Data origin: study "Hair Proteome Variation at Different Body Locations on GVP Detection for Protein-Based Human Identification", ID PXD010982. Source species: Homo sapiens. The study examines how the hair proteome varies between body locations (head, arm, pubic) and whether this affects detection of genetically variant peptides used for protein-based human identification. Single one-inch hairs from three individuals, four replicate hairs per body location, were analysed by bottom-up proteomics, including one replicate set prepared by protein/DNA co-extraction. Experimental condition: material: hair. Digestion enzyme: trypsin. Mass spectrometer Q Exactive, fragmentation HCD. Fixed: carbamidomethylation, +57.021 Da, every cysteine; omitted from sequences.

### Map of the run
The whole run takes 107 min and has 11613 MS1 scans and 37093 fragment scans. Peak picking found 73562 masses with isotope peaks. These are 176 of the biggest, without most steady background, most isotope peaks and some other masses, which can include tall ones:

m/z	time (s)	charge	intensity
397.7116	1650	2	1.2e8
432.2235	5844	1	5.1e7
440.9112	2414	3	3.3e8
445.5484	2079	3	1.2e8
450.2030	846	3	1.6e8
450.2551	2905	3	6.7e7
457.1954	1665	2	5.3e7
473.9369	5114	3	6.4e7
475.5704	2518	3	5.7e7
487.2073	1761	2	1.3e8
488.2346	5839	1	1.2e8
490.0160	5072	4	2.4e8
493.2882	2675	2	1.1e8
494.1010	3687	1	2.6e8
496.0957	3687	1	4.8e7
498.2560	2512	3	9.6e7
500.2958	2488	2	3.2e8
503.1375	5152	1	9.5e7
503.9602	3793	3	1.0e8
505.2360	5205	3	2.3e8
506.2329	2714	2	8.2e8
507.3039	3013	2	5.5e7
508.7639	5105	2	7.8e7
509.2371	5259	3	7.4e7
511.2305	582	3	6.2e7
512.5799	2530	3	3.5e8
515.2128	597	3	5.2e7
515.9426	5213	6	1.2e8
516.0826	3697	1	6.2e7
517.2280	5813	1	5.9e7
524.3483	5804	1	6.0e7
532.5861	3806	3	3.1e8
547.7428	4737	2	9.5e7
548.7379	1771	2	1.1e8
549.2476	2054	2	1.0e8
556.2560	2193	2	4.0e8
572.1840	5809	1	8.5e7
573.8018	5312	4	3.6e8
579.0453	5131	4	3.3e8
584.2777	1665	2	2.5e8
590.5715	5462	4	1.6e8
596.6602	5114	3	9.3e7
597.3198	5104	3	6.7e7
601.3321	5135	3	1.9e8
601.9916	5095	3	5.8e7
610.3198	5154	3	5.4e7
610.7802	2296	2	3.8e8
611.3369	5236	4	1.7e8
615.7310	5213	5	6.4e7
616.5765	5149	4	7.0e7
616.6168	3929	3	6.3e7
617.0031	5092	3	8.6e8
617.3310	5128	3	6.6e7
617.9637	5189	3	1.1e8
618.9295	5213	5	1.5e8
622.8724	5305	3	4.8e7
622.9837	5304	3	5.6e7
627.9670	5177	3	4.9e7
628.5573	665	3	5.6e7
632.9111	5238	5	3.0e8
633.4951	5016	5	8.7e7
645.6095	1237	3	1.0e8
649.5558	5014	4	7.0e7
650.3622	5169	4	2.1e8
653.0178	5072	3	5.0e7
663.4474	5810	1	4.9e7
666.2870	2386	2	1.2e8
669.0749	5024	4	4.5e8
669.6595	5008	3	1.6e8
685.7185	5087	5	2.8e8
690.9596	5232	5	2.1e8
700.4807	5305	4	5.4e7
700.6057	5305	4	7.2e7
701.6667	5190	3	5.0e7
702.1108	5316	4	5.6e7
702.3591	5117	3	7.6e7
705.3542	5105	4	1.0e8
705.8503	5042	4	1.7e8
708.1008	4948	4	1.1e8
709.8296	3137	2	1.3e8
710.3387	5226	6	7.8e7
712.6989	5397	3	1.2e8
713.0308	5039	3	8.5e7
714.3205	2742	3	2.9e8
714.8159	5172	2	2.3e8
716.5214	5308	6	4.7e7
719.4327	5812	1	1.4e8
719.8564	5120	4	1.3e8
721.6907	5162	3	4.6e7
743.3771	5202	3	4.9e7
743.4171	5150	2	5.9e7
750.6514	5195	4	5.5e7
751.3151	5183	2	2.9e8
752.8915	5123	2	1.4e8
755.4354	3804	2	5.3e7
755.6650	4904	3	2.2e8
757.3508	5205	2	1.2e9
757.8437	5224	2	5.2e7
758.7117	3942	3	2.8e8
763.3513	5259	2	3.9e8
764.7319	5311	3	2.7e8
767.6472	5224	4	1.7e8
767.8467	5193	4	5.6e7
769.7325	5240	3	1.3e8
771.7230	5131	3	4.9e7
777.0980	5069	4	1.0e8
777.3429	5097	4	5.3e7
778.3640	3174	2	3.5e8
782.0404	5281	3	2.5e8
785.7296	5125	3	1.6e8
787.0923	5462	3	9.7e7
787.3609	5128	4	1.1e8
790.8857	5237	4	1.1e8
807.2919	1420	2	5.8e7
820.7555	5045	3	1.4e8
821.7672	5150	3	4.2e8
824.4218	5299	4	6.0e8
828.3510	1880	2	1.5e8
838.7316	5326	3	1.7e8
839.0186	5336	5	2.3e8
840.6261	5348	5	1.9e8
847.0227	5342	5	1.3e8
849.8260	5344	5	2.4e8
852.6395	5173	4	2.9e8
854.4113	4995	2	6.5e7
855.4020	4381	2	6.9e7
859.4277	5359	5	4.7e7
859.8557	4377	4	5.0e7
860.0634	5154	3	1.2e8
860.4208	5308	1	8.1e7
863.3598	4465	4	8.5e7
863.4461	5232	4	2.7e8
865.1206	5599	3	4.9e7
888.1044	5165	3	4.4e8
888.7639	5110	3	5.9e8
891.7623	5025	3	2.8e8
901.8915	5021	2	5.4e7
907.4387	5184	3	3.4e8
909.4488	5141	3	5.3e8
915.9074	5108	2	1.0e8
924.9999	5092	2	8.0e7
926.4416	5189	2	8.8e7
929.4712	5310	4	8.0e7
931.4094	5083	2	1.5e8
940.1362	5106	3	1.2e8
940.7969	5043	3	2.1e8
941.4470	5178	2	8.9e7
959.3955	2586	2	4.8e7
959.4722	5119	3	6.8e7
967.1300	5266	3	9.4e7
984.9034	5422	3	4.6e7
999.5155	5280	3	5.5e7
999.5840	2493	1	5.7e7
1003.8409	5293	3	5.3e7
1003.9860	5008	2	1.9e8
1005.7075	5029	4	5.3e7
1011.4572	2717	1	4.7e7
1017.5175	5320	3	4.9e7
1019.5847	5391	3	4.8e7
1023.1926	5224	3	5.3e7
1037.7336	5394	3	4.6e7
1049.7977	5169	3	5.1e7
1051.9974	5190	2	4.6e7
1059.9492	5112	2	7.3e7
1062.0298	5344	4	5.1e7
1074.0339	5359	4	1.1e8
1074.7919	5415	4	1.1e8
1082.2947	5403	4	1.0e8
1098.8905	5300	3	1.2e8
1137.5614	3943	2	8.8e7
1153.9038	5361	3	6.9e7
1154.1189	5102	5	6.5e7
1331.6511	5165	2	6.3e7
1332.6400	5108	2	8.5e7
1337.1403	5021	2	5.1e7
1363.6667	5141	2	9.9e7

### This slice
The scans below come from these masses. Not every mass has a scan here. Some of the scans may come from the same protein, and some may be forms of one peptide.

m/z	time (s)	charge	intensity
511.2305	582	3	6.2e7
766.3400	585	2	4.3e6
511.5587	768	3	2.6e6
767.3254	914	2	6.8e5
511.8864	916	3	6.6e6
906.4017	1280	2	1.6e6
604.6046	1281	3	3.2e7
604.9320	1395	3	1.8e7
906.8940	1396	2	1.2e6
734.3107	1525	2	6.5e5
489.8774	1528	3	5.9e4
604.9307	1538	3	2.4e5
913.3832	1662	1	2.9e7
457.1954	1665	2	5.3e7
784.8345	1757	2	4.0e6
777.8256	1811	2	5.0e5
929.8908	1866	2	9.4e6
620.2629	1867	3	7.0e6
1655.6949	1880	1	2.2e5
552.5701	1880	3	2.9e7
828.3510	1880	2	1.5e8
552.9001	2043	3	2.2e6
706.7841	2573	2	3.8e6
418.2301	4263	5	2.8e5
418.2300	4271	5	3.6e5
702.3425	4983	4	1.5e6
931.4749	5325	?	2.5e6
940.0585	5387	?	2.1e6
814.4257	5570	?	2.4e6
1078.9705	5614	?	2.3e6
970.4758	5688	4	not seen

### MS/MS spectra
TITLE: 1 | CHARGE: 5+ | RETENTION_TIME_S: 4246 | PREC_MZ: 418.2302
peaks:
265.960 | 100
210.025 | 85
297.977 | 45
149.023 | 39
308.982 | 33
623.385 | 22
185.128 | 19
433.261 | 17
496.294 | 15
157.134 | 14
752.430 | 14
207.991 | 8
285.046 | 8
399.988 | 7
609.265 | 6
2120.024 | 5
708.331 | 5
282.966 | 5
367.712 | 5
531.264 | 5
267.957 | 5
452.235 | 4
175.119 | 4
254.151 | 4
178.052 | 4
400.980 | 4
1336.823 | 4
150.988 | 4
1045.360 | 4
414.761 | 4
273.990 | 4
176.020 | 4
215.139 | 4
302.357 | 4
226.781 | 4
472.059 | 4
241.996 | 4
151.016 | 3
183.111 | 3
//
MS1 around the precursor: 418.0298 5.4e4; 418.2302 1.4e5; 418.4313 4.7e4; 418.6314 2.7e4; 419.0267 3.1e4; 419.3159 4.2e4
Peptide candidates: {"LASELDHVQEVLEGYKKK at M+1": "60%"}
Peak labels:
- 157.13: a2
- 185.13: b2
- 254.15: b3-H2O
- 367.71: y6-H2O^2
- 433.26: y7^2
- 623.39: y5
- 752.43: y6

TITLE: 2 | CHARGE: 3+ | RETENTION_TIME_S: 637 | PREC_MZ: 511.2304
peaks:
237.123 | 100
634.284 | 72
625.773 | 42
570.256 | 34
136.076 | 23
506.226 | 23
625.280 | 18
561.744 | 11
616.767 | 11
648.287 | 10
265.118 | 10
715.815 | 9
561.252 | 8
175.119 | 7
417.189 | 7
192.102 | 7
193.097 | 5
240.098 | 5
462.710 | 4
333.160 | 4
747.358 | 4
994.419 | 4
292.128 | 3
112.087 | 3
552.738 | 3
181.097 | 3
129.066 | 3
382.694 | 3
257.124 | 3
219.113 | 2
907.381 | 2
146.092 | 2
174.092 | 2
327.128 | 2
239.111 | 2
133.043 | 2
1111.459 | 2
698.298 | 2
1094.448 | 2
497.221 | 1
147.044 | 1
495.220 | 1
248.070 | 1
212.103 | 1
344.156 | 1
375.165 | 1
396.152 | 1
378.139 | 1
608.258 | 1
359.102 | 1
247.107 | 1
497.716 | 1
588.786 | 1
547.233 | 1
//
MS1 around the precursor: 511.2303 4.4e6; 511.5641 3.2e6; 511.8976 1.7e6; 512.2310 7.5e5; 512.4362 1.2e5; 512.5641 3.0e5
Peptide candidates: {"TYQQSCVSSCRR": "99%"}
From: Keratin-associated protein 11-1 (KRTAP11-1, Q8IUC1) (or a close relative)
Peak labels:
- 112.09: Imm-R-NH3
- 133.04: Imm-C(cam)
- 136.08: Imm-Y
- 175.12: y1
- 237.12: a2
- 247.11: b2-H2O
- 248.07: int. SC
- 257.12: int. QQ
- 265.12: b2
- 292.13: int. YQ
- 333.16: y5^2
- 344.16: int. QQS
- 375.17: b3-H2O
- 382.69: y6^2
- 462.71: y7^2
- 497.22: y8-H2O^2
- 497.72: y8-NH3^2
- 506.23: y8^2
- 561.25: y4-NH3
- 561.74: y9-NH3^2
- 570.26: y9^2
- 625.28: y10-H2O^2
- 625.77: y10-NH3^2
- 634.28: y10^2
- 648.29: y5-NH3
- 715.82: y11^2
- 747.36: y6-NH3
- 907.38: y7-NH3
- 994.42: y8-NH3

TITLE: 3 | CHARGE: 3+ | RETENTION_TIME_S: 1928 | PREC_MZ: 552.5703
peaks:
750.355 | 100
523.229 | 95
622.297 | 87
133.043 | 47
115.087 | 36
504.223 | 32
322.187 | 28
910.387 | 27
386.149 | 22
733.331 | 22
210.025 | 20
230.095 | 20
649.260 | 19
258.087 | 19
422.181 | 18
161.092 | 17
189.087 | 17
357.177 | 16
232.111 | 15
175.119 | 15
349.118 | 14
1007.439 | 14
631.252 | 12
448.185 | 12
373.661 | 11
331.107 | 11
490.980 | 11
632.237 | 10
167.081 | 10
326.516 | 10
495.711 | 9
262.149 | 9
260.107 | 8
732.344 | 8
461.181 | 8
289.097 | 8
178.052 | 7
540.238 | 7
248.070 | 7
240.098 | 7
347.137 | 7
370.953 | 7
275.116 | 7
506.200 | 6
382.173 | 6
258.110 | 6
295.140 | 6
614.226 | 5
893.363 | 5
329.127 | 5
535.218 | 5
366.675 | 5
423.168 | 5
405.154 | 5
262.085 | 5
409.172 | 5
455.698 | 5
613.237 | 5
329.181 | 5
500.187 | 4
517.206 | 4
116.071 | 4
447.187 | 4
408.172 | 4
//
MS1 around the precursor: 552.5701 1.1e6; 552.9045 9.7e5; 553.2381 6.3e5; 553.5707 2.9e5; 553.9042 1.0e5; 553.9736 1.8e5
Peptide candidates: {"TSCVSNPCQVTCSR": "99%"}
From: Keratin-associated protein 11-1 (KRTAP11-1, Q8IUC1) (or a close relative)
Peak labels:
- 133.04: Imm-C(cam)
- 161.09: a2
- 175.12: y1
- 189.09: b2
- 232.11: int. CV-CO
- 248.07: int. SC
- 260.11: int. CV
- 262.09: int. TC
- 262.15: y2
- 289.10: int. CQ
- 329.13: int. SCV-H2O
- 329.18: int. QVT
- 331.11: b3-H2O
- 347.14: int. SCV
- 349.12: b3
- 366.68: y6-H2O^2
- 386.15: int. PCQ
- 405.15: y3-NH3
- 422.18: y3
- 447.19: y7-NH3^2
- 448.19: b4
- 455.70: y7^2
- 461.18: int. CVSN
- 495.71: y8-NH3^2
- 504.22: y8^2
- 506.20: y4-NH3
- 517.21: b5-H2O
- 523.23: y4
- 535.22: b5
- 622.30: y5
- 631.25: b6-H2O
- 632.24: b6-NH3
- 649.26: b6
- 732.34: y6-H2O
- 733.33: y6-NH3
- 750.36: y6
- 893.36: y7-NH3
- 910.39: y7
- 1007.44: y8

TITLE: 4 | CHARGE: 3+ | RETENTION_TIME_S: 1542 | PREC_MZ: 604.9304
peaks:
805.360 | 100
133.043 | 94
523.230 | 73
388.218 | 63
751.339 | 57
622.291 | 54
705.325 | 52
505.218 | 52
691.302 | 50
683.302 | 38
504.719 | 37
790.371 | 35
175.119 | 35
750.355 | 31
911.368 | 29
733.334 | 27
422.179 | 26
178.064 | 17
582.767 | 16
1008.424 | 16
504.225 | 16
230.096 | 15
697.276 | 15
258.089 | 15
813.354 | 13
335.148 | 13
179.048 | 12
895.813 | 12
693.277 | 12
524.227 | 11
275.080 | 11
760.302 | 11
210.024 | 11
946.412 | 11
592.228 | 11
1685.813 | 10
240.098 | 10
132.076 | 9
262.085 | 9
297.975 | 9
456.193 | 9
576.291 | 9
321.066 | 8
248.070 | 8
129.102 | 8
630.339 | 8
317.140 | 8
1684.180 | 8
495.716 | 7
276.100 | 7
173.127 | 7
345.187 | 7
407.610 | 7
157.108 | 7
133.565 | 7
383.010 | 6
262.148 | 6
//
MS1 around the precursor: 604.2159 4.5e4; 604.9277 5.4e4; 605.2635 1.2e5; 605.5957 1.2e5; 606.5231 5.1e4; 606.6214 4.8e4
Relative to scan 3, the neutral mass is about 157.08 Da heavier. Recurring here: that scan's y1, y2, y3, y4 and y5.
Peptide candidates: {"RTSCVSNPCQ[+0.9840]VTCSR": "99%"}
From: Keratin-associated protein 11-1 (KRTAP11-1, Q8IUC1) (or a close relative)
Peak labels:
- 133.04: Imm-C(cam)
- 157.11: y1-H2O
- 175.12: y1
- 230.10: int. PC-CO
- 248.07: int. SC
- 258.09: int. PC
- 262.09: int. TC
- 262.15: y2
- 345.19: b3
- 422.18: y3
- 456.19: y7^2
- 495.72: y8-H2O^2
- 504.72: y8^2
- 505.22: b4
- 523.23: y4
- 622.29: y5
- 733.33: y6-H2O
- 751.34: y6
- 805.36: b7
- 911.37: y7
- 1008.42: y8

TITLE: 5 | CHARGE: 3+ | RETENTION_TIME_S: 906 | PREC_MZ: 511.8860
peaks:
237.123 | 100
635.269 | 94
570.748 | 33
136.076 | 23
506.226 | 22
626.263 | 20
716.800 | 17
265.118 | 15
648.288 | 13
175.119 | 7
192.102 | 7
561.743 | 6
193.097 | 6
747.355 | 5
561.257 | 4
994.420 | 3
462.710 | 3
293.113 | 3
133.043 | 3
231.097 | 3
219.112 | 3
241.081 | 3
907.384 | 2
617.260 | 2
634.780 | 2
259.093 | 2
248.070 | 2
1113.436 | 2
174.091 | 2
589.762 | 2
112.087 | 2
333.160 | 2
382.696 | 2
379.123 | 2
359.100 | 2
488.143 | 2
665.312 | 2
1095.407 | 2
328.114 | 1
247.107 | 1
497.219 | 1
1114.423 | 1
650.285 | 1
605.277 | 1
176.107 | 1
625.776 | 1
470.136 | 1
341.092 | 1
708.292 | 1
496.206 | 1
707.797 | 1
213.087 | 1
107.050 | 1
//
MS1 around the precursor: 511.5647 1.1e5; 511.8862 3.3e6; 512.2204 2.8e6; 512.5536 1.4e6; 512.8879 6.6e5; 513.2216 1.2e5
Against scan 2, the neutral mass is about 1.97 Da heavier. Shared peaks include scan 2's b2, y1, y5^2, y6^2, y7^2 and y8^2. Shifted by that mass, divided by the ion's charge: scan 2's y10^2 to 635.27, y11^2 to 716.80.
Peptide candidates: {"TYQ[+0.9840]Q[+0.9840]SCVSSCRR": "99%"}
From: Keratin-associated protein 11-1 (KRTAP11-1, Q8IUC1) (or a close relative)
Peak labels:
- 112.09: Imm-R-NH3
- 133.04: Imm-C(cam)
- 136.08: Imm-Y
- 175.12: y1
- 231.10: int. Q[+0.9840]Q[+0.9840]-CO
- 237.12: a2
- 247.11: b2-H2O
- 248.07: int. SC
- 259.09: int. Q[+0.9840]Q[+0.9840]
- 265.12: b2
- 293.11: int. YQ[+0.9840]
- 333.16: y5^2
- 382.70: y6^2
- 462.71: y7^2
- 497.22: y8-H2O^2
- 506.23: y8^2
- 561.26: y4-NH3
- 561.74: y9-H2O^2
- 570.75: y9^2
- 626.26: y10-H2O^2
- 635.27: y10^2
- 648.29: y5-NH3
- 665.31: y5
- 707.80: y11-H2O^2
- 708.29: y11-NH3^2
- 716.80: y11^2
- 747.36: y6-NH3
- 907.38: y7-NH3
- 994.42: y8-NH3

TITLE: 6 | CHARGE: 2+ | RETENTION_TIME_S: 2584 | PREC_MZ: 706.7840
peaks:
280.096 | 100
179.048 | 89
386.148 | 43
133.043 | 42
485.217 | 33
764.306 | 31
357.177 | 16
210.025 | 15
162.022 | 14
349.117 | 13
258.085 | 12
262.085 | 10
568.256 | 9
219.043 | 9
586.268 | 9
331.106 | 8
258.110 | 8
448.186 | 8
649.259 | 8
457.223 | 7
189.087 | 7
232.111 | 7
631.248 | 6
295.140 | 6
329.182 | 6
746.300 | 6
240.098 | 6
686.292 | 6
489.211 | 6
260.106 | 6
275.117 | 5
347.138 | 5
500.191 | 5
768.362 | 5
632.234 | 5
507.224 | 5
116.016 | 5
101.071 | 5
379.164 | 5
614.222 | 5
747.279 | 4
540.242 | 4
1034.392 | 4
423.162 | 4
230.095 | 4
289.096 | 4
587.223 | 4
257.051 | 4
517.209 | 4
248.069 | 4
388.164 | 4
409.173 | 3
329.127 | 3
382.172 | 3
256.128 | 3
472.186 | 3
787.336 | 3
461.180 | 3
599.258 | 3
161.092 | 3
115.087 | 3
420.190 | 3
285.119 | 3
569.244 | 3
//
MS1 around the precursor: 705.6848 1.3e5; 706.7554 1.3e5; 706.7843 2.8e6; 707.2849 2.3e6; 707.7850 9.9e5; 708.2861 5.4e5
Compared with scan 3, this peptide measures about 243.14 Da lighter. Shared peaks include scan 3's b2, b3, b4 and b6. Shifted by that mass: scan 3's y3 to 179.05 (y1 here), y4 to 280.10 (y2 here), y5 to 379.16 (y3 here), y6 to 507.22 (y4 here), y8 to 764.31 (y6 here).
Peptide candidates: {"TSCVSNPCQVTC": "99%"}
From: Keratin-associated protein 11-1 (KRTAP11-1, Q8IUC1) (or a close relative)
Peak labels:
- 101.07: Imm-Q
- 133.04: Imm-C(cam)
- 161.09: a2
- 179.05: y1
- 189.09: b2
- 232.11: int. CV-CO
- 248.07: int. SC
- 260.11: int. CV
- 262.09: y2-H2O
- 280.10: y2
- 289.10: int. CQ
- 329.13: int. SCV-H2O
- 329.18: int. QVT
- 331.11: b3-H2O
- 347.14: int. SCV
- 349.12: b3
- 379.16: y3
- 386.15: int. PCQ
- 388.16: int. CQV
- 420.19: a4
- 448.19: b4
- 461.18: int. CVSN
- 485.22: int. PCQV
- 489.21: y4-H2O
- 500.19: int. NPCQ
- 507.22: y4
- 517.21: b5-H2O
- 586.27: int. PCQVT
- 631.25: b6-H2O
- 632.23: b6-NH3
- 649.26: b6
- 747.28: y6-NH3
- 764.31: y6
- 1034.39: b9

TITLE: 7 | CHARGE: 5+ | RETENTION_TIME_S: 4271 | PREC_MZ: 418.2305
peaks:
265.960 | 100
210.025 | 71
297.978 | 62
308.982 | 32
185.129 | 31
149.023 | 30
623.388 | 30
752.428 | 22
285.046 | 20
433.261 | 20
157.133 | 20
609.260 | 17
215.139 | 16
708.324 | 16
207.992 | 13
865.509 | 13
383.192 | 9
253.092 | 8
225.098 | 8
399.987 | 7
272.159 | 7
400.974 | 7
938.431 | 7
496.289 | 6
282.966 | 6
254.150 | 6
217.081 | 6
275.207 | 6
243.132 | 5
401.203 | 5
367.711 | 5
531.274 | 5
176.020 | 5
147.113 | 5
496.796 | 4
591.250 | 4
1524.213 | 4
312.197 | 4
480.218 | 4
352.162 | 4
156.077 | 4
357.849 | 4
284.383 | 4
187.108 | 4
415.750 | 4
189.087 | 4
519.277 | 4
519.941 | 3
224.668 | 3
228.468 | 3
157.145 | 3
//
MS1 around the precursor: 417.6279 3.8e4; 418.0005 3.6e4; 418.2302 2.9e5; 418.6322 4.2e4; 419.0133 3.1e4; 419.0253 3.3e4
Peptide candidates: {"LASELDHVQEVLEGYKKK at M+1": "90%"}
Peak labels:
- 147.11: y1
- 157.13: a2
- 185.13: b2
- 254.15: b3-H2O
- 272.16: b3
- 275.21: y2
- 312.20: y5^2
- 352.16: int. DHV
- 367.71: y6-H2O^2
- 383.19: b4-H2O
- 401.20: b4
- 433.26: y7^2
- 480.22: int. DHVQ
- 623.39: y5
- 752.43: y6
- 865.51: y7

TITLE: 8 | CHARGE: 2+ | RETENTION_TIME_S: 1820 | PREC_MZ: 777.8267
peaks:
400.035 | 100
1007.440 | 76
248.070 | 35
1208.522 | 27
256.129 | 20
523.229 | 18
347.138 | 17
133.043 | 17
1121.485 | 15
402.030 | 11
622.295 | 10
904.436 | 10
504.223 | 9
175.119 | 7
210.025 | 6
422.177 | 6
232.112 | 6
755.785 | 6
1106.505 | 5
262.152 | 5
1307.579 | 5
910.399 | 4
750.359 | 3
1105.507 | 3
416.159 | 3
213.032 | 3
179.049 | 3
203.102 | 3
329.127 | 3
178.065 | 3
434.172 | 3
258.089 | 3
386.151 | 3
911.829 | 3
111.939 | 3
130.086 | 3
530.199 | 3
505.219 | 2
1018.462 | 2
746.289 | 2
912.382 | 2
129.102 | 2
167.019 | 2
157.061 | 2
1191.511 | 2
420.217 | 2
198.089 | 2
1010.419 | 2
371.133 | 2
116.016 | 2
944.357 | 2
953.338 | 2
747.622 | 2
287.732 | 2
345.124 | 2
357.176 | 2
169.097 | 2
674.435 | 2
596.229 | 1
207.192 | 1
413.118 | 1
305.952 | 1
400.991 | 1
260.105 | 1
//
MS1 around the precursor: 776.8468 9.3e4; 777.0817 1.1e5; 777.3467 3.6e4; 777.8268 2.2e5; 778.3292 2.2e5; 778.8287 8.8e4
Relative to scan 3, the neutral mass is about 101.05 Da lighter. Recurring here: scan 3's y2, y3, y4, y5, y6, y7, y8 and y8^2. Shifted by that mass: scan 3's b3 to 248.07 (b2 here), b4 to 347.14 (b3 here), b5 to 434.17 (b4 here).
Peptide candidates: {"SCVSNPCQVTCSR": "99%"}
From: Keratin-associated protein 11-1 (KRTAP11-1, Q8IUC1) (or a close relative)
Peak labels:
- 133.04: Imm-C(cam)
- 175.12: y1
- 232.11: int. CV-CO
- 248.07: b2
- 258.09: int. PC
- 260.11: int. CV
- 262.15: y2
- 329.13: b3-H2O
- 347.14: b3
- 386.15: int. PCQ
- 416.16: b4-H2O
- 422.18: y3
- 434.17: b4
- 504.22: y8^2
- 505.22: y4-H2O
- 523.23: y4
- 530.20: b5-H2O
- 622.30: y5
- 750.36: y6
- 910.40: y7
- 1007.44: y8
- 1121.49: y9
- 1208.52: y10
- 1307.58: y11

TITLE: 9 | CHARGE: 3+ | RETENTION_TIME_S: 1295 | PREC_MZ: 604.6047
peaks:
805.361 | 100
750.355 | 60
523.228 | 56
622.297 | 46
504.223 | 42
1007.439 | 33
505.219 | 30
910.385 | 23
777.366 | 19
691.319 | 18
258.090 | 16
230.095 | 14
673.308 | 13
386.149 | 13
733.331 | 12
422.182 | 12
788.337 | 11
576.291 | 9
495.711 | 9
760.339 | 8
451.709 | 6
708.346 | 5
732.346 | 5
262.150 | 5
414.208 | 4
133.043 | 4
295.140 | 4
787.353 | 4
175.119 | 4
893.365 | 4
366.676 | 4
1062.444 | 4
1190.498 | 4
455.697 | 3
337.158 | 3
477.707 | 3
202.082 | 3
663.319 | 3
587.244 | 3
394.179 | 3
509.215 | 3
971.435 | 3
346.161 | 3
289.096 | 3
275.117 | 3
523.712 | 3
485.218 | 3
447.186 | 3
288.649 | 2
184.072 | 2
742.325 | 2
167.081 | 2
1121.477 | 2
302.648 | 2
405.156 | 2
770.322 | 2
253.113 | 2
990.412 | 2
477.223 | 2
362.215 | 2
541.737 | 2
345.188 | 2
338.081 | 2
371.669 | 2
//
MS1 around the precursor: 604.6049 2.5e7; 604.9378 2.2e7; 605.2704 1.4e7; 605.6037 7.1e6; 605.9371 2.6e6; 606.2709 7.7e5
Against scan 4, this peptide measures about 0.98 Da lighter. The peaks in common include that scan's b3, b4, b7, y1, y2, y3, y4 and y5. Shifted by that mass, divided by the ion's charge: that scan's y6 to 750.36, y7 to 910.39, y7^2 to 455.70, y8 to 1007.44, y8^2 to 504.22.
Peptide candidates: {"RTSCVSNPCQVTCSR": "99%"}
From: Keratin-associated protein 11-1 (KRTAP11-1, Q8IUC1) (or a close relative)
Peak labels:
- 133.04: Imm-C(cam)
- 175.12: y1
- 184.07: int. SN-H2O
- 202.08: int. SN
- 230.10: int. PC-CO
- 253.11: b4^2
- 258.09: int. PC
- 262.15: y2
- 289.10: int. CQ
- 302.65: b5^2
- 337.16: b6-H2O^2
- 345.19: b3
- 346.16: b6^2
- 366.68: y6-H2O^2
- 386.15: int. PCQ
- 394.18: b7-H2O^2
- 405.16: y3-NH3
- 422.18: y3
- 447.19: y7-NH3^2
- 451.71: b8^2
- 455.70: y7^2
- 477.22: a4
- 485.22: int. PCQV
- 495.71: y8-NH3^2
- 504.22: y8^2
- 505.22: b4
- 523.23: y4
- 587.24: b10-NH3^2
- 622.30: y5
- 663.32: a6
- 673.31: b6-H2O
- 691.32: b6
- 732.35: y6-H2O
- 733.33: y6-NH3
- 750.36: y6
- 777.37: a7
- 787.35: b7-H2O
- 788.34: b7-NH3
- 805.36: b7
- 893.37: y7-NH3
- 910.39: y7
- 990.41: y8-NH3
- 1007.44: y8
- 1062.44: b9
- 1121.48: y9
- 1190.50: b10

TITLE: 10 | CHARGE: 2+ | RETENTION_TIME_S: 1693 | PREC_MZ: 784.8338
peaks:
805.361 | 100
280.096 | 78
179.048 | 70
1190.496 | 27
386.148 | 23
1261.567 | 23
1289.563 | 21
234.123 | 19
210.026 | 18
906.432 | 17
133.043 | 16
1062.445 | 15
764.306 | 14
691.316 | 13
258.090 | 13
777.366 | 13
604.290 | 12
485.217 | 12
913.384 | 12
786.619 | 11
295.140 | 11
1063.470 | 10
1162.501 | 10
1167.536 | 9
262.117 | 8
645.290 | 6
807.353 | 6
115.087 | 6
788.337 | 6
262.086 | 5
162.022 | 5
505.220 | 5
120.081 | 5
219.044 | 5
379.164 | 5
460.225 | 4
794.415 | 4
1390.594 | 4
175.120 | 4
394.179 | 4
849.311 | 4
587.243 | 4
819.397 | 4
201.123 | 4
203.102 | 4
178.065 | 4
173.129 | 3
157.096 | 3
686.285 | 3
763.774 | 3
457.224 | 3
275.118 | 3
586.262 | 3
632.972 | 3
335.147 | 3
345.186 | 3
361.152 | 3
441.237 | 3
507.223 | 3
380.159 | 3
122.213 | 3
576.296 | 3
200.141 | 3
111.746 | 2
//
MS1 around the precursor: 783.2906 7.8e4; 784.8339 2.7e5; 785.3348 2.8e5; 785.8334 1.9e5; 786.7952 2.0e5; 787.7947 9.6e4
Relative to scan 6, the neutral mass is about 156.10 Da heavier. Shared peaks include scan 6's y1, y2, y3, y4 and y6. Shifted by that mass: that scan's b2 to 345.19 (b3 here), b3 to 505.22 (b4 here), b4 to 604.29 (b5 here), b6 to 805.36 (b7 here), b9 to 1190.50 (b10 here).
Peptide candidates: {"RTSCVSNPCQVTC": "99%"}
From: Keratin-associated protein 11-1 (KRTAP11-1, Q8IUC1) (or a close relative)
Peak labels:
- 133.04: Imm-C(cam)
- 173.13: int. VT-CO
- 179.05: y1
- 201.12: int. VT
- 258.09: int. PC
- 262.09: y2-H2O
- 280.10: y2
- 345.19: b3
- 361.15: y3-H2O
- 379.16: y3
- 386.15: int. PCQ
- 394.18: b7-H2O^2
- 485.22: int. PCQV
- 505.22: b4
- 507.22: y4
- 576.30: a5
- 586.26: int. PCQVT
- 587.24: b10-NH3^2
- 604.29: b5
- 645.29: b11^2
- 691.32: b6
- 764.31: y6
- 777.37: a7
- 788.34: b7-NH3
- 805.36: b7
- 1062.45: b9
- 1162.50: a10
- 1190.50: b10
- 1289.56: b11

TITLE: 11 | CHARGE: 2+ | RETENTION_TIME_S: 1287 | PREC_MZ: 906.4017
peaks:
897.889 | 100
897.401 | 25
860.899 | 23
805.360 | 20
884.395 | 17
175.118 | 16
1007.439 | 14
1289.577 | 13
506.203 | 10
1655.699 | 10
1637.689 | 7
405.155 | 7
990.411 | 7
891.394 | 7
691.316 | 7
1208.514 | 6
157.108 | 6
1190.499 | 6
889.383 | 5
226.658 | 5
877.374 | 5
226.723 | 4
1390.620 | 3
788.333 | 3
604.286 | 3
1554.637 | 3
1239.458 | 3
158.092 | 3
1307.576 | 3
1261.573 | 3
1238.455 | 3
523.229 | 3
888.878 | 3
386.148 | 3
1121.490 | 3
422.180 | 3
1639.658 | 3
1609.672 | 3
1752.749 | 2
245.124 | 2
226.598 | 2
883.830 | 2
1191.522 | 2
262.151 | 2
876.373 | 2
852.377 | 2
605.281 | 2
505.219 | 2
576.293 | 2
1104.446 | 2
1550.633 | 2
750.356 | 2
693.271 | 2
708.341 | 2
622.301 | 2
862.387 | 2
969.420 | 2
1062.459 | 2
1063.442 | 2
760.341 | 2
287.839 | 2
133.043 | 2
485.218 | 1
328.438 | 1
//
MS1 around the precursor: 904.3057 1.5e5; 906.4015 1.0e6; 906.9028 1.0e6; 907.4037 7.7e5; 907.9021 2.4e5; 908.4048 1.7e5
Same neutral mass as scan 9, in a different charge state and at about the same time. Recurring here: that scan's y1, y2, y3, y4, y5, y6, y8 and y9.
Peptide candidates: {"RTSCVSNPCQVTCSR": "99%"}
From: Keratin-associated protein 11-1 (KRTAP11-1, Q8IUC1) (or a close relative)
Peak labels:
- 133.04: Imm-C(cam)
- 157.11: y1-H2O
- 158.09: y1-NH3
- 175.12: y1
- 245.12: y2-NH3
- 262.15: y2
- 386.15: int. PCQ
- 405.16: y3-NH3
- 422.18: y3
- 485.22: int. PCQV
- 505.22: b4
- 506.20: y4-NH3
- 523.23: y4
- 576.29: a5
- 604.29: b5
- 605.28: y5-NH3
- 622.30: y5
- 691.32: b6
- 750.36: y6
- 788.33: b7-NH3
- 805.36: b7
- 884.40: b8-H2O
- 897.40: precursor-H2O^2
- 897.89: precursor-NH3^2
- 990.41: y8-NH3
- 1007.44: y8
- 1062.46: b9
- 1104.45: y9-NH3
- 1121.49: y9
- 1190.50: b10
- 1208.51: y10
- 1261.57: a11
- 1289.58: b11
- 1307.58: y11
- 1390.62: b12
- 1550.63: b13
- 1554.64: y13
- 1637.69: b14
- 1655.70: y14

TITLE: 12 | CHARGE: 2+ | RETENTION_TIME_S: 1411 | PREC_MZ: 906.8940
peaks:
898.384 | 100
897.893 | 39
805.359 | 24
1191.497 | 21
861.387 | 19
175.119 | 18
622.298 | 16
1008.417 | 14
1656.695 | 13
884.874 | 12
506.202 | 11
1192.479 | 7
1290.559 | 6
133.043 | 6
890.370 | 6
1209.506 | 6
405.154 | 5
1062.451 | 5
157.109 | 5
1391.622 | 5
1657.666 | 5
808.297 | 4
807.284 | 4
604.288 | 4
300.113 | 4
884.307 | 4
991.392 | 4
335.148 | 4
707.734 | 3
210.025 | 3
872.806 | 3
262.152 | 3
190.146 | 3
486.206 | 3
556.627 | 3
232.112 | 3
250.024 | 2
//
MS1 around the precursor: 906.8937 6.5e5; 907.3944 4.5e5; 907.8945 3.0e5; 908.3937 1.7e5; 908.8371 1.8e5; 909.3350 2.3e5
Same neutral mass as scan 4, in a different charge state, but 2 min earlier. The peaks in common include that scan's b7, y1, y2, y5 and y8.
Peptide candidates: {"RTSCVSNPCQ[+0.9840]VTCSR": "99%"}
From: Keratin-associated protein 11-1 (KRTAP11-1, Q8IUC1) (or a close relative)
Peak labels:
- 133.04: Imm-C(cam)
- 157.11: y1-H2O
- 175.12: y1
- 262.15: y2
- 405.15: y3-NH3
- 486.21: int. PCQ[+0.9840]V
- 506.20: y4-NH3
- 604.29: b5
- 622.30: y5
- 805.36: b7
- 897.89: precursor-H2O^2
- 898.38: precursor-NH3^2
- 991.39: y8-NH3
- 1008.42: y8
- 1062.45: b9
- 1191.50: b10
- 1192.48: y10-NH3
- 1209.51: y10
- 1290.56: b11
- 1391.62: b12
- 1656.70: y14

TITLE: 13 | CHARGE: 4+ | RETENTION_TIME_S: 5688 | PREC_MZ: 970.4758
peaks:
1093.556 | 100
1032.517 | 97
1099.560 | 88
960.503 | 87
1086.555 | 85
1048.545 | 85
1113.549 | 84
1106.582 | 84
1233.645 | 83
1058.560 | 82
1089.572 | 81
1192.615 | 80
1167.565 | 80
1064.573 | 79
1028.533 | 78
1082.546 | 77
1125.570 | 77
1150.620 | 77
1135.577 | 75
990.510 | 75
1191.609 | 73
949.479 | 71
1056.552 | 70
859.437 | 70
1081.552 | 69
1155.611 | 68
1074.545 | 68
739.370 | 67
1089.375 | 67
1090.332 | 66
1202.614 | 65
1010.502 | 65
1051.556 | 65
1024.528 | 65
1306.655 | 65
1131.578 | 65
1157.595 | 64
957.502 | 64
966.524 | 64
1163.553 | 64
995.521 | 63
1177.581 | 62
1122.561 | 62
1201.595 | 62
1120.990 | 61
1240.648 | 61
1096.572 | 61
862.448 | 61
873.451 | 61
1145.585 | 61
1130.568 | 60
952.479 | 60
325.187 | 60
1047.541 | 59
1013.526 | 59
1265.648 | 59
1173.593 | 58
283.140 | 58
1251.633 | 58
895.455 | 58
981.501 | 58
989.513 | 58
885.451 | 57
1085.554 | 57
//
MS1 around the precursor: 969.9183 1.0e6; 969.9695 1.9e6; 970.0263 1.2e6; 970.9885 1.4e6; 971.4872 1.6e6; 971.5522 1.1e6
Peptide candidates: {"GGVACGGLTYSSTAGRQ[+0.9840]IASGPVATGGSITVLAPDSCQPR at M+1": "20%", "GGVACGGLTYSSTAGRQIASGPVATGGSITVLAPDSCQ[+0.9840]PR at M+1": "15%", "GGVACGGLTYSSTAGRQIASGPVATGGSITVLAPDSCQPR at M+2": "5%"}
Peak labels, assuming the first:
- 952.48: y29^3
- 981.50: y30^3

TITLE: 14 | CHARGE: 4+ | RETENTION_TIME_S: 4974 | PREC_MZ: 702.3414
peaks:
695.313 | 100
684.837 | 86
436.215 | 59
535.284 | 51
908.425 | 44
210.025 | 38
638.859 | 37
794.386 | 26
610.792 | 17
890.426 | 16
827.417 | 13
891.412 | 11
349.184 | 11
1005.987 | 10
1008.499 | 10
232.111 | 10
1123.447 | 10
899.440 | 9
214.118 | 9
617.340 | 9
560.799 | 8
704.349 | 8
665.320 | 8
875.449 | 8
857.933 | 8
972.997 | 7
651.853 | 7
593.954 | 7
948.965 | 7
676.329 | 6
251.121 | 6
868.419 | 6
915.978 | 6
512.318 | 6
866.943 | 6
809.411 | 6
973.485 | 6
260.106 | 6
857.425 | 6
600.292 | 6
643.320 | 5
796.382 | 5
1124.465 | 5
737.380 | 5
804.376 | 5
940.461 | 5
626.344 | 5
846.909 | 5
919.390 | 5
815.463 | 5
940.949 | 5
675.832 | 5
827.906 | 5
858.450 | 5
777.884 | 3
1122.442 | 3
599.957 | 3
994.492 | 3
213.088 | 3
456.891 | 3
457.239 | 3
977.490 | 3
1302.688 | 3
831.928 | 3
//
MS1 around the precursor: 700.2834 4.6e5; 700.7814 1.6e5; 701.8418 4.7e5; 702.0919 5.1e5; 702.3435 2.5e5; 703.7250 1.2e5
Peptide candidates: {"RLLEGEEQ[+0.9840]R[+0.9840]LCEGVGAVNVCVSSSR": "90%"}
Peak labels:
- 214.12: int. VN
- 232.11: int. VC-CO
- 260.11: int. VC
- 349.18: y3
- 436.22: y4
- 512.32: b4
- 535.28: y5
- 684.84: b11-H2O^2
- 695.31: y6
- 794.39: y7
- 809.41: b7-H2O
- 908.43: y8

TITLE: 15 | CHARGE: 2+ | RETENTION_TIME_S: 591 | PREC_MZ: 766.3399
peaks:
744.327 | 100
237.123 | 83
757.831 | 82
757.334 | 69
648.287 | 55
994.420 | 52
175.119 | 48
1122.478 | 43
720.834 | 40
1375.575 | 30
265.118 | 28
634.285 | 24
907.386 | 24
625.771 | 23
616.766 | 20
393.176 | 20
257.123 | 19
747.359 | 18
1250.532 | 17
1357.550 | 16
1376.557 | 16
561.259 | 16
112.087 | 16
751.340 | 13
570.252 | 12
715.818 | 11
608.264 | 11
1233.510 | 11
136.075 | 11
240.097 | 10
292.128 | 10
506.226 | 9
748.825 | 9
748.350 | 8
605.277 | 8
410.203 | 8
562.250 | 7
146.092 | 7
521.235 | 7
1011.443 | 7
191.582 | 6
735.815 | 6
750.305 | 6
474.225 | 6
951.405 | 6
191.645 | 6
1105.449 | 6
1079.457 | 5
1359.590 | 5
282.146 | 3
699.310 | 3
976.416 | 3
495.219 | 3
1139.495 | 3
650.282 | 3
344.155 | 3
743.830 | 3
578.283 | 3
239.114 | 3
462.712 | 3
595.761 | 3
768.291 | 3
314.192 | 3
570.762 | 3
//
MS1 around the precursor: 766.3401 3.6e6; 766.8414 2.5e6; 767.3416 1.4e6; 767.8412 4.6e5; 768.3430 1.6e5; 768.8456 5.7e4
Same neutral mass as scan 2, at another charge. Recurring here: that scan's b2, y1, y7^2, y8^2, y9^2, y10^2 and y11^2.
Peptide candidates: {"TYQQSCVSSCRR": "99%"}
From: Keratin-associated protein 11-1 (KRTAP11-1, Q8IUC1) (or a close relative)
Peak labels:
- 112.09: Imm-R-NH3
- 136.08: Imm-Y
- 175.12: y1
- 237.12: a2
- 257.12: int. QQ
- 265.12: b2
- 292.13: int. YQ
- 314.19: y2-NH3
- 344.16: int. QQS
- 393.18: b3
- 462.71: y7^2
- 474.23: y3-NH3
- 506.23: y8^2
- 521.24: b4
- 561.26: y4-NH3
- 570.25: y9^2
- 578.28: y4
- 608.26: b5
- 625.77: y10-NH3^2
- 634.29: y10^2
- 648.29: y5-NH3
- 715.82: y11^2
- 747.36: y6-NH3
- 757.33: precursor-H2O^2
- 757.83: precursor-NH3^2
- 768.29: b6
- 907.39: y7-NH3
- 994.42: y8-NH3
- 1011.44: y8
- 1122.48: y9-NH3
- 1139.50: y9
- 1250.53: y10-NH3
- 1357.55: b11

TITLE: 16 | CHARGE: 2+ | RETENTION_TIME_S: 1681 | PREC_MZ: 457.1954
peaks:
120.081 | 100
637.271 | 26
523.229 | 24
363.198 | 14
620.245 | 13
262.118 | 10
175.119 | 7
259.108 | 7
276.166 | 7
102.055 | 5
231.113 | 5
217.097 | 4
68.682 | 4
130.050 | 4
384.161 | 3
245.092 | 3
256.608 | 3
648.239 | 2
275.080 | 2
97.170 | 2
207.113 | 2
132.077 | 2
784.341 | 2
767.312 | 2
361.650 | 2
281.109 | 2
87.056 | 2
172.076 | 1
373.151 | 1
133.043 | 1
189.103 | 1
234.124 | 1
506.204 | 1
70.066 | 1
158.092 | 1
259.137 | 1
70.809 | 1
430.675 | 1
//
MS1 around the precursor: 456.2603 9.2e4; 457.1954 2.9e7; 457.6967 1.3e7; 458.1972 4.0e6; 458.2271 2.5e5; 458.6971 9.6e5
Peptide candidates: {"[+42.0106]-SFNCSTR": "99%"}
From: Keratin-associated protein 11-1 (KRTAP11-1, Q8IUC1) (or a close relative)
Peak labels:
- 87.06: Imm-N
- 102.06: a1
- 120.08: Imm-F
- 130.05: b1
- 133.04: Imm-C(cam)
- 158.09: y1-NH3
- 175.12: y1
- 259.11: b2-H2O
- 259.14: y2-NH3
- 262.12: y4^2
- 275.08: int. NC
- 276.17: y2
- 363.20: y3
- 373.15: b3-H2O
- 384.16: y6-NH3^2
- 506.20: y4-NH3
- 523.23: y4
- 620.25: y5-NH3
- 637.27: y5
- 767.31: y6-NH3
- 784.34: y6

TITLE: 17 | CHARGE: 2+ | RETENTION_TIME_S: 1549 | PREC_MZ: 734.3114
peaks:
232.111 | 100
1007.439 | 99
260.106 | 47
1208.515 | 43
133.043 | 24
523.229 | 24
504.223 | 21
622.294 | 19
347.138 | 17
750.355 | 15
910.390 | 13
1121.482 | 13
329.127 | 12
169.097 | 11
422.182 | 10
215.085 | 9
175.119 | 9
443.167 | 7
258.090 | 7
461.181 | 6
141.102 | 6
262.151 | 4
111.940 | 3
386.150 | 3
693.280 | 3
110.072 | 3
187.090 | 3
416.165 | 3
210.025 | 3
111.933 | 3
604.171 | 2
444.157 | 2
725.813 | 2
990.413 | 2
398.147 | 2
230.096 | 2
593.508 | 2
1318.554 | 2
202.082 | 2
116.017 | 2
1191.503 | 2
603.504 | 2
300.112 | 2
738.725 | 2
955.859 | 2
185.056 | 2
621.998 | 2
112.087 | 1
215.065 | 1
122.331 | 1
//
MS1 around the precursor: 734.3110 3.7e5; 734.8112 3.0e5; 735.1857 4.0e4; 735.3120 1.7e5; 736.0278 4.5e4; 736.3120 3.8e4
Relative to scan 8, this peptide measures about 87.03 Da lighter. Recurring here: that scan's y4, y5, y6, y7, y8, y8^2, y9 and y10. Shifted by that mass: scan 8's b3 to 260.11 (b2 here), b4 to 347.14 (b3 here).
Peptide candidates: {"CVSNPCQVTCSR": "99%"}
From: Keratin-associated protein 11-1 (KRTAP11-1, Q8IUC1) (or a close relative)
Peak labels:
- 112.09: Imm-R-NH3
- 133.04: a1
- 175.12: y1
- 202.08: int. SN
- 230.10: int. PC-CO
- 232.11: a2
- 258.09: int. PC
- 260.11: b2
- 262.15: y2
- 329.13: b3-H2O
- 347.14: b3
- 386.15: int. PCQ
- 422.18: y3
- 443.17: b4-H2O
- 444.16: b4-NH3
- 461.18: b4
- 504.22: y8^2
- 523.23: y4
- 622.29: y5
- 750.36: y6
- 910.39: y7
- 990.41: y8-NH3
- 1007.44: y8
- 1121.48: y9
- 1208.52: y10

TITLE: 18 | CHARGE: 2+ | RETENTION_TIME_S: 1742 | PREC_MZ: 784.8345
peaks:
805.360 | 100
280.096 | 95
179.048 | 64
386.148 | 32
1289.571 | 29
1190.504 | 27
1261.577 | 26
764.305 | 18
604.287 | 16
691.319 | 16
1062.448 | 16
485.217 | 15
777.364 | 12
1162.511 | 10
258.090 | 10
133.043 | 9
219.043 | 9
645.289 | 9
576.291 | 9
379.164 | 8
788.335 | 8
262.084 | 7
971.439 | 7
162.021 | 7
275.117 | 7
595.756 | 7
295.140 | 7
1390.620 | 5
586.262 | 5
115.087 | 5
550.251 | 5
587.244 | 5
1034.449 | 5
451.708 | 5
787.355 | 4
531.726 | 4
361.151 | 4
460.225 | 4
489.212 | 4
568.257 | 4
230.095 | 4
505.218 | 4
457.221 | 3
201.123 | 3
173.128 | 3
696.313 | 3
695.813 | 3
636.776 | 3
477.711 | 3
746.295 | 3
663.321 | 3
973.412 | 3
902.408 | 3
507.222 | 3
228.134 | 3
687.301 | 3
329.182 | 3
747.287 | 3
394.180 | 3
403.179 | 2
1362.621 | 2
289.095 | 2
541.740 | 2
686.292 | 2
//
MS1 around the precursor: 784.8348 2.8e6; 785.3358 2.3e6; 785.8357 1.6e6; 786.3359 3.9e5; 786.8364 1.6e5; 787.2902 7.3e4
Same precursor as scan 10. Shared peaks include scan 10's b10, b11, b11^2, y1, y2, y3, y4 and y6.
Peptide candidates: {"RTSCVSNPCQVTC": "99%"}
From: Keratin-associated protein 11-1 (KRTAP11-1, Q8IUC1) (or a close relative)
Peak labels:
- 133.04: Imm-C(cam)
- 173.13: int. VT-CO
- 179.05: y1
- 201.12: int. VT
- 228.13: int. QV
- 230.10: int. PC-CO
- 258.09: int. PC
- 262.08: y2-H2O
- 280.10: y2
- 289.10: int. CQ
- 329.18: int. QVT
- 361.15: y3-H2O
- 379.16: y3
- 386.15: int. PCQ
- 394.18: b7-H2O^2
- 403.18: b7^2
- 451.71: b8^2
- 485.22: int. PCQV
- 489.21: y4-H2O
- 505.22: b4
- 507.22: y4
- 531.73: b9^2
- 576.29: a5
- 586.26: int. PCQVT
- 587.24: b10-NH3^2
- 595.76: b10^2
- 604.29: b5
- 636.78: b11-NH3^2
- 645.29: b11^2
- 663.32: a6
- 687.30: b12-NH3^2
- 691.32: b6
- 695.81: b12^2
- 696.31: b12^2 isotope
- 746.30: y6-H2O
- 764.31: y6
- 777.36: a7
- 787.36: b7-H2O
- 788.34: b7-NH3
- 805.36: b7
- 902.41: b8
- 1034.45: a9
- 1062.45: b9
- 1162.51: a10
- 1190.50: b10
- 1261.58: a11
- 1289.57: b11
- 1362.62: a12
- 1390.62: b12

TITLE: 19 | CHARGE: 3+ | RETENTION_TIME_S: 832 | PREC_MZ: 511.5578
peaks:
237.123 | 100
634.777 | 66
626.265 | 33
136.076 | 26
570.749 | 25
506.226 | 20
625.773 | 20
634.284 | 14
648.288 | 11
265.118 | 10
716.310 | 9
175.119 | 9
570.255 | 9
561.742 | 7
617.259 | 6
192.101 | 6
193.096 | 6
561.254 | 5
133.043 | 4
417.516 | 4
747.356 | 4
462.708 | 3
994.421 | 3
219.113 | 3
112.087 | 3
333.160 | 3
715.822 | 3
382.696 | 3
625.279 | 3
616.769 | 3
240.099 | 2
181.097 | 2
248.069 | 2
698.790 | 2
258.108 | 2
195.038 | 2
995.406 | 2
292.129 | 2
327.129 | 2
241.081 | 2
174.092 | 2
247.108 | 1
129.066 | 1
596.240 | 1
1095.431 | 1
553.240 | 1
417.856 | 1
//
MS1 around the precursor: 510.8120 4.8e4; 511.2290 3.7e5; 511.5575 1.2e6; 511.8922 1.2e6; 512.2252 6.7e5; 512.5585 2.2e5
Relative to scan 5, the neutral mass is about 0.98 Da lighter. The peaks in common include that scan's b2, y1, y5^2, y6^2, y7^2, y8^2 and y9^2. Moved by the same mass, divided by the ion's charge: that scan's y10^2 to 634.78, y11^2 to 716.31.
Peptide candidates: {"TYQQ[+0.9840]SCVSSCRR": "55%", "TYQ[+0.9840]QSCVSSCRR": "45%"}
From: Keratin-associated protein 11-1 (KRTAP11-1, Q8IUC1) (or a close relative)
Peak labels, assuming the first:
- 112.09: Imm-R-NH3
- 133.04: Imm-C(cam)
- 136.08: Imm-Y
- 175.12: y1
- 237.12: a2
- 247.11: b2-H2O
- 248.07: int. SC
- 258.11: int. QQ[+0.9840]
- 265.12: b2
- 292.13: int. YQ
- 333.16: y5^2
- 382.70: y6^2
- 462.71: y7^2
- 506.23: y8^2
- 561.25: y4-NH3
- 561.74: y9-H2O^2
- 570.75: y9^2
- 625.77: y10-H2O^2
- 626.27: y10-NH3^2
- 634.78: y10^2
- 648.29: y5-NH3
- 716.31: y11^2
- 747.36: y6-NH3
- 994.42: y8-NH3

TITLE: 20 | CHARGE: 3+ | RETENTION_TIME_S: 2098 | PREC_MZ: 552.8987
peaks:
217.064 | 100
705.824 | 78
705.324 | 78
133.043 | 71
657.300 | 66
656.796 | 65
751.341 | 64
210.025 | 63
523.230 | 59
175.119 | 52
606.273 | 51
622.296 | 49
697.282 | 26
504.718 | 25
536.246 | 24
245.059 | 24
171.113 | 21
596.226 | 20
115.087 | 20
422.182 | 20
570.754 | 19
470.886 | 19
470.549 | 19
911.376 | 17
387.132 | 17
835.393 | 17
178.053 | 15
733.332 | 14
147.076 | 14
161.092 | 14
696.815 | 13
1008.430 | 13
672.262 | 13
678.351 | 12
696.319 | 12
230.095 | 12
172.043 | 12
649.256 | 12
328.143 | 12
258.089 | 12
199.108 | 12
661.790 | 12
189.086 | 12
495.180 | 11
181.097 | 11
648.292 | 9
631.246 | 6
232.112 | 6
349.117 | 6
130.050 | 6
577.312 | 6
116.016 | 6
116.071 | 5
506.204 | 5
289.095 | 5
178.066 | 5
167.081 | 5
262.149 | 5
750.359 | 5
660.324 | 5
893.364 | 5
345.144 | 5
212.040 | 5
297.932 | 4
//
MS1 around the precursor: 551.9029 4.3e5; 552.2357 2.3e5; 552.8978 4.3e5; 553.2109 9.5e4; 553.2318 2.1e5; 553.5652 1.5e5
Relative to scan 3, this peptide measures about 0.99 Da heavier. Shared peaks include that scan's b2, b3, b6, y1, y2, y3, y4 and y5. Shifted by that mass, divided by the ion's charge: scan 3's y6 to 751.34, y7 to 911.38, y8 to 1008.43, y8^2 to 504.72.
Peptide candidates: {"TSCVSNPCQ[+0.9840]VTCSR": "99%"}
From: Keratin-associated protein 11-1 (KRTAP11-1, Q8IUC1) (or a close relative)
Peak labels:
- 133.04: Imm-C(cam)
- 161.09: a2
- 175.12: y1
- 189.09: b2
- 262.15: y2
- 349.12: b3
- 387.13: int. PCQ[+0.9840]
- 422.18: y3
- 504.72: y8^2
- 506.20: y4-NH3
- 523.23: y4
- 622.30: y5
- 631.25: b6-H2O
- 649.26: b6
- 733.33: y6-H2O
- 751.34: y6
- 893.36: y7-H2O
- 911.38: y7
- 1008.43: y8

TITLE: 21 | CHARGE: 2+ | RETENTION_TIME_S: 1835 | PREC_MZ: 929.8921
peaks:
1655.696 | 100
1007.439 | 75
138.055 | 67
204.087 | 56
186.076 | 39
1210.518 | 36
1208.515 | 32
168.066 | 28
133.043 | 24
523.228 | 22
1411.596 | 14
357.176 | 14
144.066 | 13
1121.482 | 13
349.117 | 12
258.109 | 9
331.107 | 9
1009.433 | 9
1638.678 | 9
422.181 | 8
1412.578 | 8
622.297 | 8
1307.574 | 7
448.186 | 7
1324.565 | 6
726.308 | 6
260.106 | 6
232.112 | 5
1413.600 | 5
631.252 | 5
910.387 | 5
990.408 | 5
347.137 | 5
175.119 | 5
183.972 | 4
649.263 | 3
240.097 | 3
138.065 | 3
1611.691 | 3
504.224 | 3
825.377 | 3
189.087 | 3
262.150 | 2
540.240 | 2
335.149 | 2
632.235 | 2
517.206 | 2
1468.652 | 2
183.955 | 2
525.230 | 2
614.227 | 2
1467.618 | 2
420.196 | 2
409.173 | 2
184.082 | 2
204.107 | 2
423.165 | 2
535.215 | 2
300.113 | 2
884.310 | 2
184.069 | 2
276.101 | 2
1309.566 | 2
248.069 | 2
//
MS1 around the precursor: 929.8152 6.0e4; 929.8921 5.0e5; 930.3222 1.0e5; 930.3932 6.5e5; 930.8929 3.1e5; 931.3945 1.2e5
Peptide candidates: {"TSCVSNPCQVTCSR plus O-linked sugar of composition HexNAc1 (+203.079 Da), site not determined": "90%"}
From: Keratin-associated protein 11-1 (KRTAP11-1, Q8IUC1) (or a close relative)
Peak labels:
- 133.04: Imm-C(cam)
- 138.06: oxonium HexNAc fragment
- 144.07: oxonium HexNAc fragment
- 168.07: oxonium HexNAc-2H2O
- 175.12: y1
- 186.08: oxonium HexNAc-H2O
- 189.09: b2
- 204.09: oxonium HexNAc
- 232.11: int. CV-CO
- 248.07: int. SC
- 260.11: int. CV
- 262.15: y2
- 331.11: b3-H2O
- 347.14: int. SCV
- 349.12: b3
- 422.18: y3
- 448.19: b4
- 504.22: y8^2
- 517.21: b5-H2O
- 523.23: y4
- 535.22: b5
- 622.30: y5
- 631.25: b6-H2O
- 632.24: b6-NH3
- 649.26: b6
- 910.39: y7
- 990.41: y8-NH3
- 1007.44: y8
- 1121.48: y9
- 1208.52: y10
- 1307.57: y11
- 1467.62: y12
- 1655.70: Y0

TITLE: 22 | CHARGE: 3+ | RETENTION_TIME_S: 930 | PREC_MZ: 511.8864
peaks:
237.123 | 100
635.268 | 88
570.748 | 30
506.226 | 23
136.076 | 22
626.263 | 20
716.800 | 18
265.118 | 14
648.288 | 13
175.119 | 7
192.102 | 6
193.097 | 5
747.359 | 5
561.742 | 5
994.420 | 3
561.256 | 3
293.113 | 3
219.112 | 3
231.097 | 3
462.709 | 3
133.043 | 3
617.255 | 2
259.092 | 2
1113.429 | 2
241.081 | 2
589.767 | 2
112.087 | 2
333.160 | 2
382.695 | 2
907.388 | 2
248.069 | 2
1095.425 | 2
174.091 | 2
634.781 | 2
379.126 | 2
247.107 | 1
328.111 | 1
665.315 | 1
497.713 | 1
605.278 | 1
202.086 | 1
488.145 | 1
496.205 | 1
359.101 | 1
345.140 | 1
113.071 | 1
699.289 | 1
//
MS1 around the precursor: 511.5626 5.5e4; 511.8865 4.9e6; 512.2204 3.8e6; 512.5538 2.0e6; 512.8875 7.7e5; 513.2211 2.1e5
Same precursor as scan 5 and at about the same time. Shared peaks include that scan's y5, y5^2, y6^2, y7^2, y8^2, y9^2, y10^2 and y11^2.
Peptide candidates: {"TYQ[+0.9840]Q[+0.9840]SCVSSCRR": "99%"}
From: Keratin-associated protein 11-1 (KRTAP11-1, Q8IUC1) (or a close relative)
Peak labels:
- 112.09: Imm-R-NH3
- 133.04: Imm-C(cam)
- 136.08: Imm-Y
- 175.12: y1
- 231.10: int. Q[+0.9840]Q[+0.9840]-CO
- 237.12: a2
- 247.11: b2-H2O
- 248.07: int. SC
- 259.09: int. Q[+0.9840]Q[+0.9840]
- 265.12: b2
- 293.11: int. YQ[+0.9840]
- 333.16: y5^2
- 382.70: y6^2
- 462.71: y7^2
- 497.71: y8-NH3^2
- 506.23: y8^2
- 561.26: y4-NH3
- 561.74: y9-H2O^2
- 570.75: y9^2
- 626.26: y10-H2O^2
- 635.27: y10^2
- 648.29: y5-NH3
- 665.32: y5
- 716.80: y11^2
- 747.36: y6-NH3
- 907.39: y7-NH3
- 994.42: y8-NH3

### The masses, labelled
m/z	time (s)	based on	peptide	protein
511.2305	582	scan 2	TYQQSCVSSCRR	KRTAP11-1 (or a close relative)
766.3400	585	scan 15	TYQQSCVSSCRR	KRTAP11-1 (or a close relative)
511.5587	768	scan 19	TYQQ[+0.9840]SCVSSCRR (site uncertain)	KRTAP11-1 (or a close relative)
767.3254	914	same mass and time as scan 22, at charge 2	TYQ[+0.9840]Q[+0.9840]SCVSSCRR	KRTAP11-1 (or a close relative)
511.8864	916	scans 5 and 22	TYQ[+0.9840]Q[+0.9840]SCVSSCRR	KRTAP11-1 (or a close relative)
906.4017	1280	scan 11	RTSCVSNPCQVTCSR	KRTAP11-1 (or a close relative)
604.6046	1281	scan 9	RTSCVSNPCQVTCSR	KRTAP11-1 (or a close relative)
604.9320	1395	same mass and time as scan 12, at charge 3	RTSCVSNPCQ[+0.9840]VTCSR	KRTAP11-1 (or a close relative)
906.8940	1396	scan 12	RTSCVSNPCQ[+0.9840]VTCSR	KRTAP11-1 (or a close relative)
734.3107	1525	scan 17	CVSNPCQVTCSR	KRTAP11-1 (or a close relative)
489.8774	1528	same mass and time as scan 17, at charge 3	CVSNPCQVTCSR	KRTAP11-1 (or a close relative)
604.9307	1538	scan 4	RTSCVSNPCQ[+0.9840]VTCSR	KRTAP11-1 (or a close relative)
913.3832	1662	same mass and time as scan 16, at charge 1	[+42.0106]-SFNCSTR	KRTAP11-1 (or a close relative)
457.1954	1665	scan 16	[+42.0106]-SFNCSTR	KRTAP11-1 (or a close relative)
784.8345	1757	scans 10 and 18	RTSCVSNPCQVTC	KRTAP11-1 (or a close relative)
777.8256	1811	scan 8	SCVSNPCQVTCSR	KRTAP11-1 (or a close relative)
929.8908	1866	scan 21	TSCVSNPCQVTCSR, carrying O-linked sugar of composition HexNAc1 (+203.079 Da) at an undetermined site	KRTAP11-1 (or a close relative)
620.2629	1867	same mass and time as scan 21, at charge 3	TSCVSNPCQVTCSR with O-linked sugar of composition HexNAc1 (+203.079 Da) (unlocalised)	KRTAP11-1 (or a close relative)
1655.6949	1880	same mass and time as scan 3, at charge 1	TSCVSNPCQVTCSR	KRTAP11-1 (or a close relative)
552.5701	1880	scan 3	TSCVSNPCQVTCSR	KRTAP11-1 (or a close relative)
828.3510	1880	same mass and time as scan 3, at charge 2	TSCVSNPCQVTCSR	KRTAP11-1 (or a close relative)
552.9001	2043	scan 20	TSCVSNPCQ[+0.9840]VTCSR	KRTAP11-1 (or a close relative)
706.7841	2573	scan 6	TSCVSNPCQVTC	KRTAP11-1 (or a close relative)
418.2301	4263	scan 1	LASELDHVQEVLEGYKKK at M+1 (uncertain)	-
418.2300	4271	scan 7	LASELDHVQEVLEGYKKK at M+1	-
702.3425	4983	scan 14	RLLEGEEQ[+0.9840]R[+0.9840]LCEGVGAVNVCVSSSR	-
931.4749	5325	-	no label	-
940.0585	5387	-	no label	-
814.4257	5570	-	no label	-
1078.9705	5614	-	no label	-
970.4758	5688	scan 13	GGVACGGLTYSSTAGRQ[+0.9840]IASGPVATGGSITVLAPDSCQPR at M+1 (only a guess)	-

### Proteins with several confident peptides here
- Scans 2, 3, 4, 5, 6, 8, 9, 10, 11, 12, 15, 16, 17, 18, 19, 20, 21 and 22: 8 peptides of Keratin-associated protein 11-1 (KRTAP11-1, Q8IUC1). These scans cover residues 2-8, 73-87 and 150-161 of its 163 residues.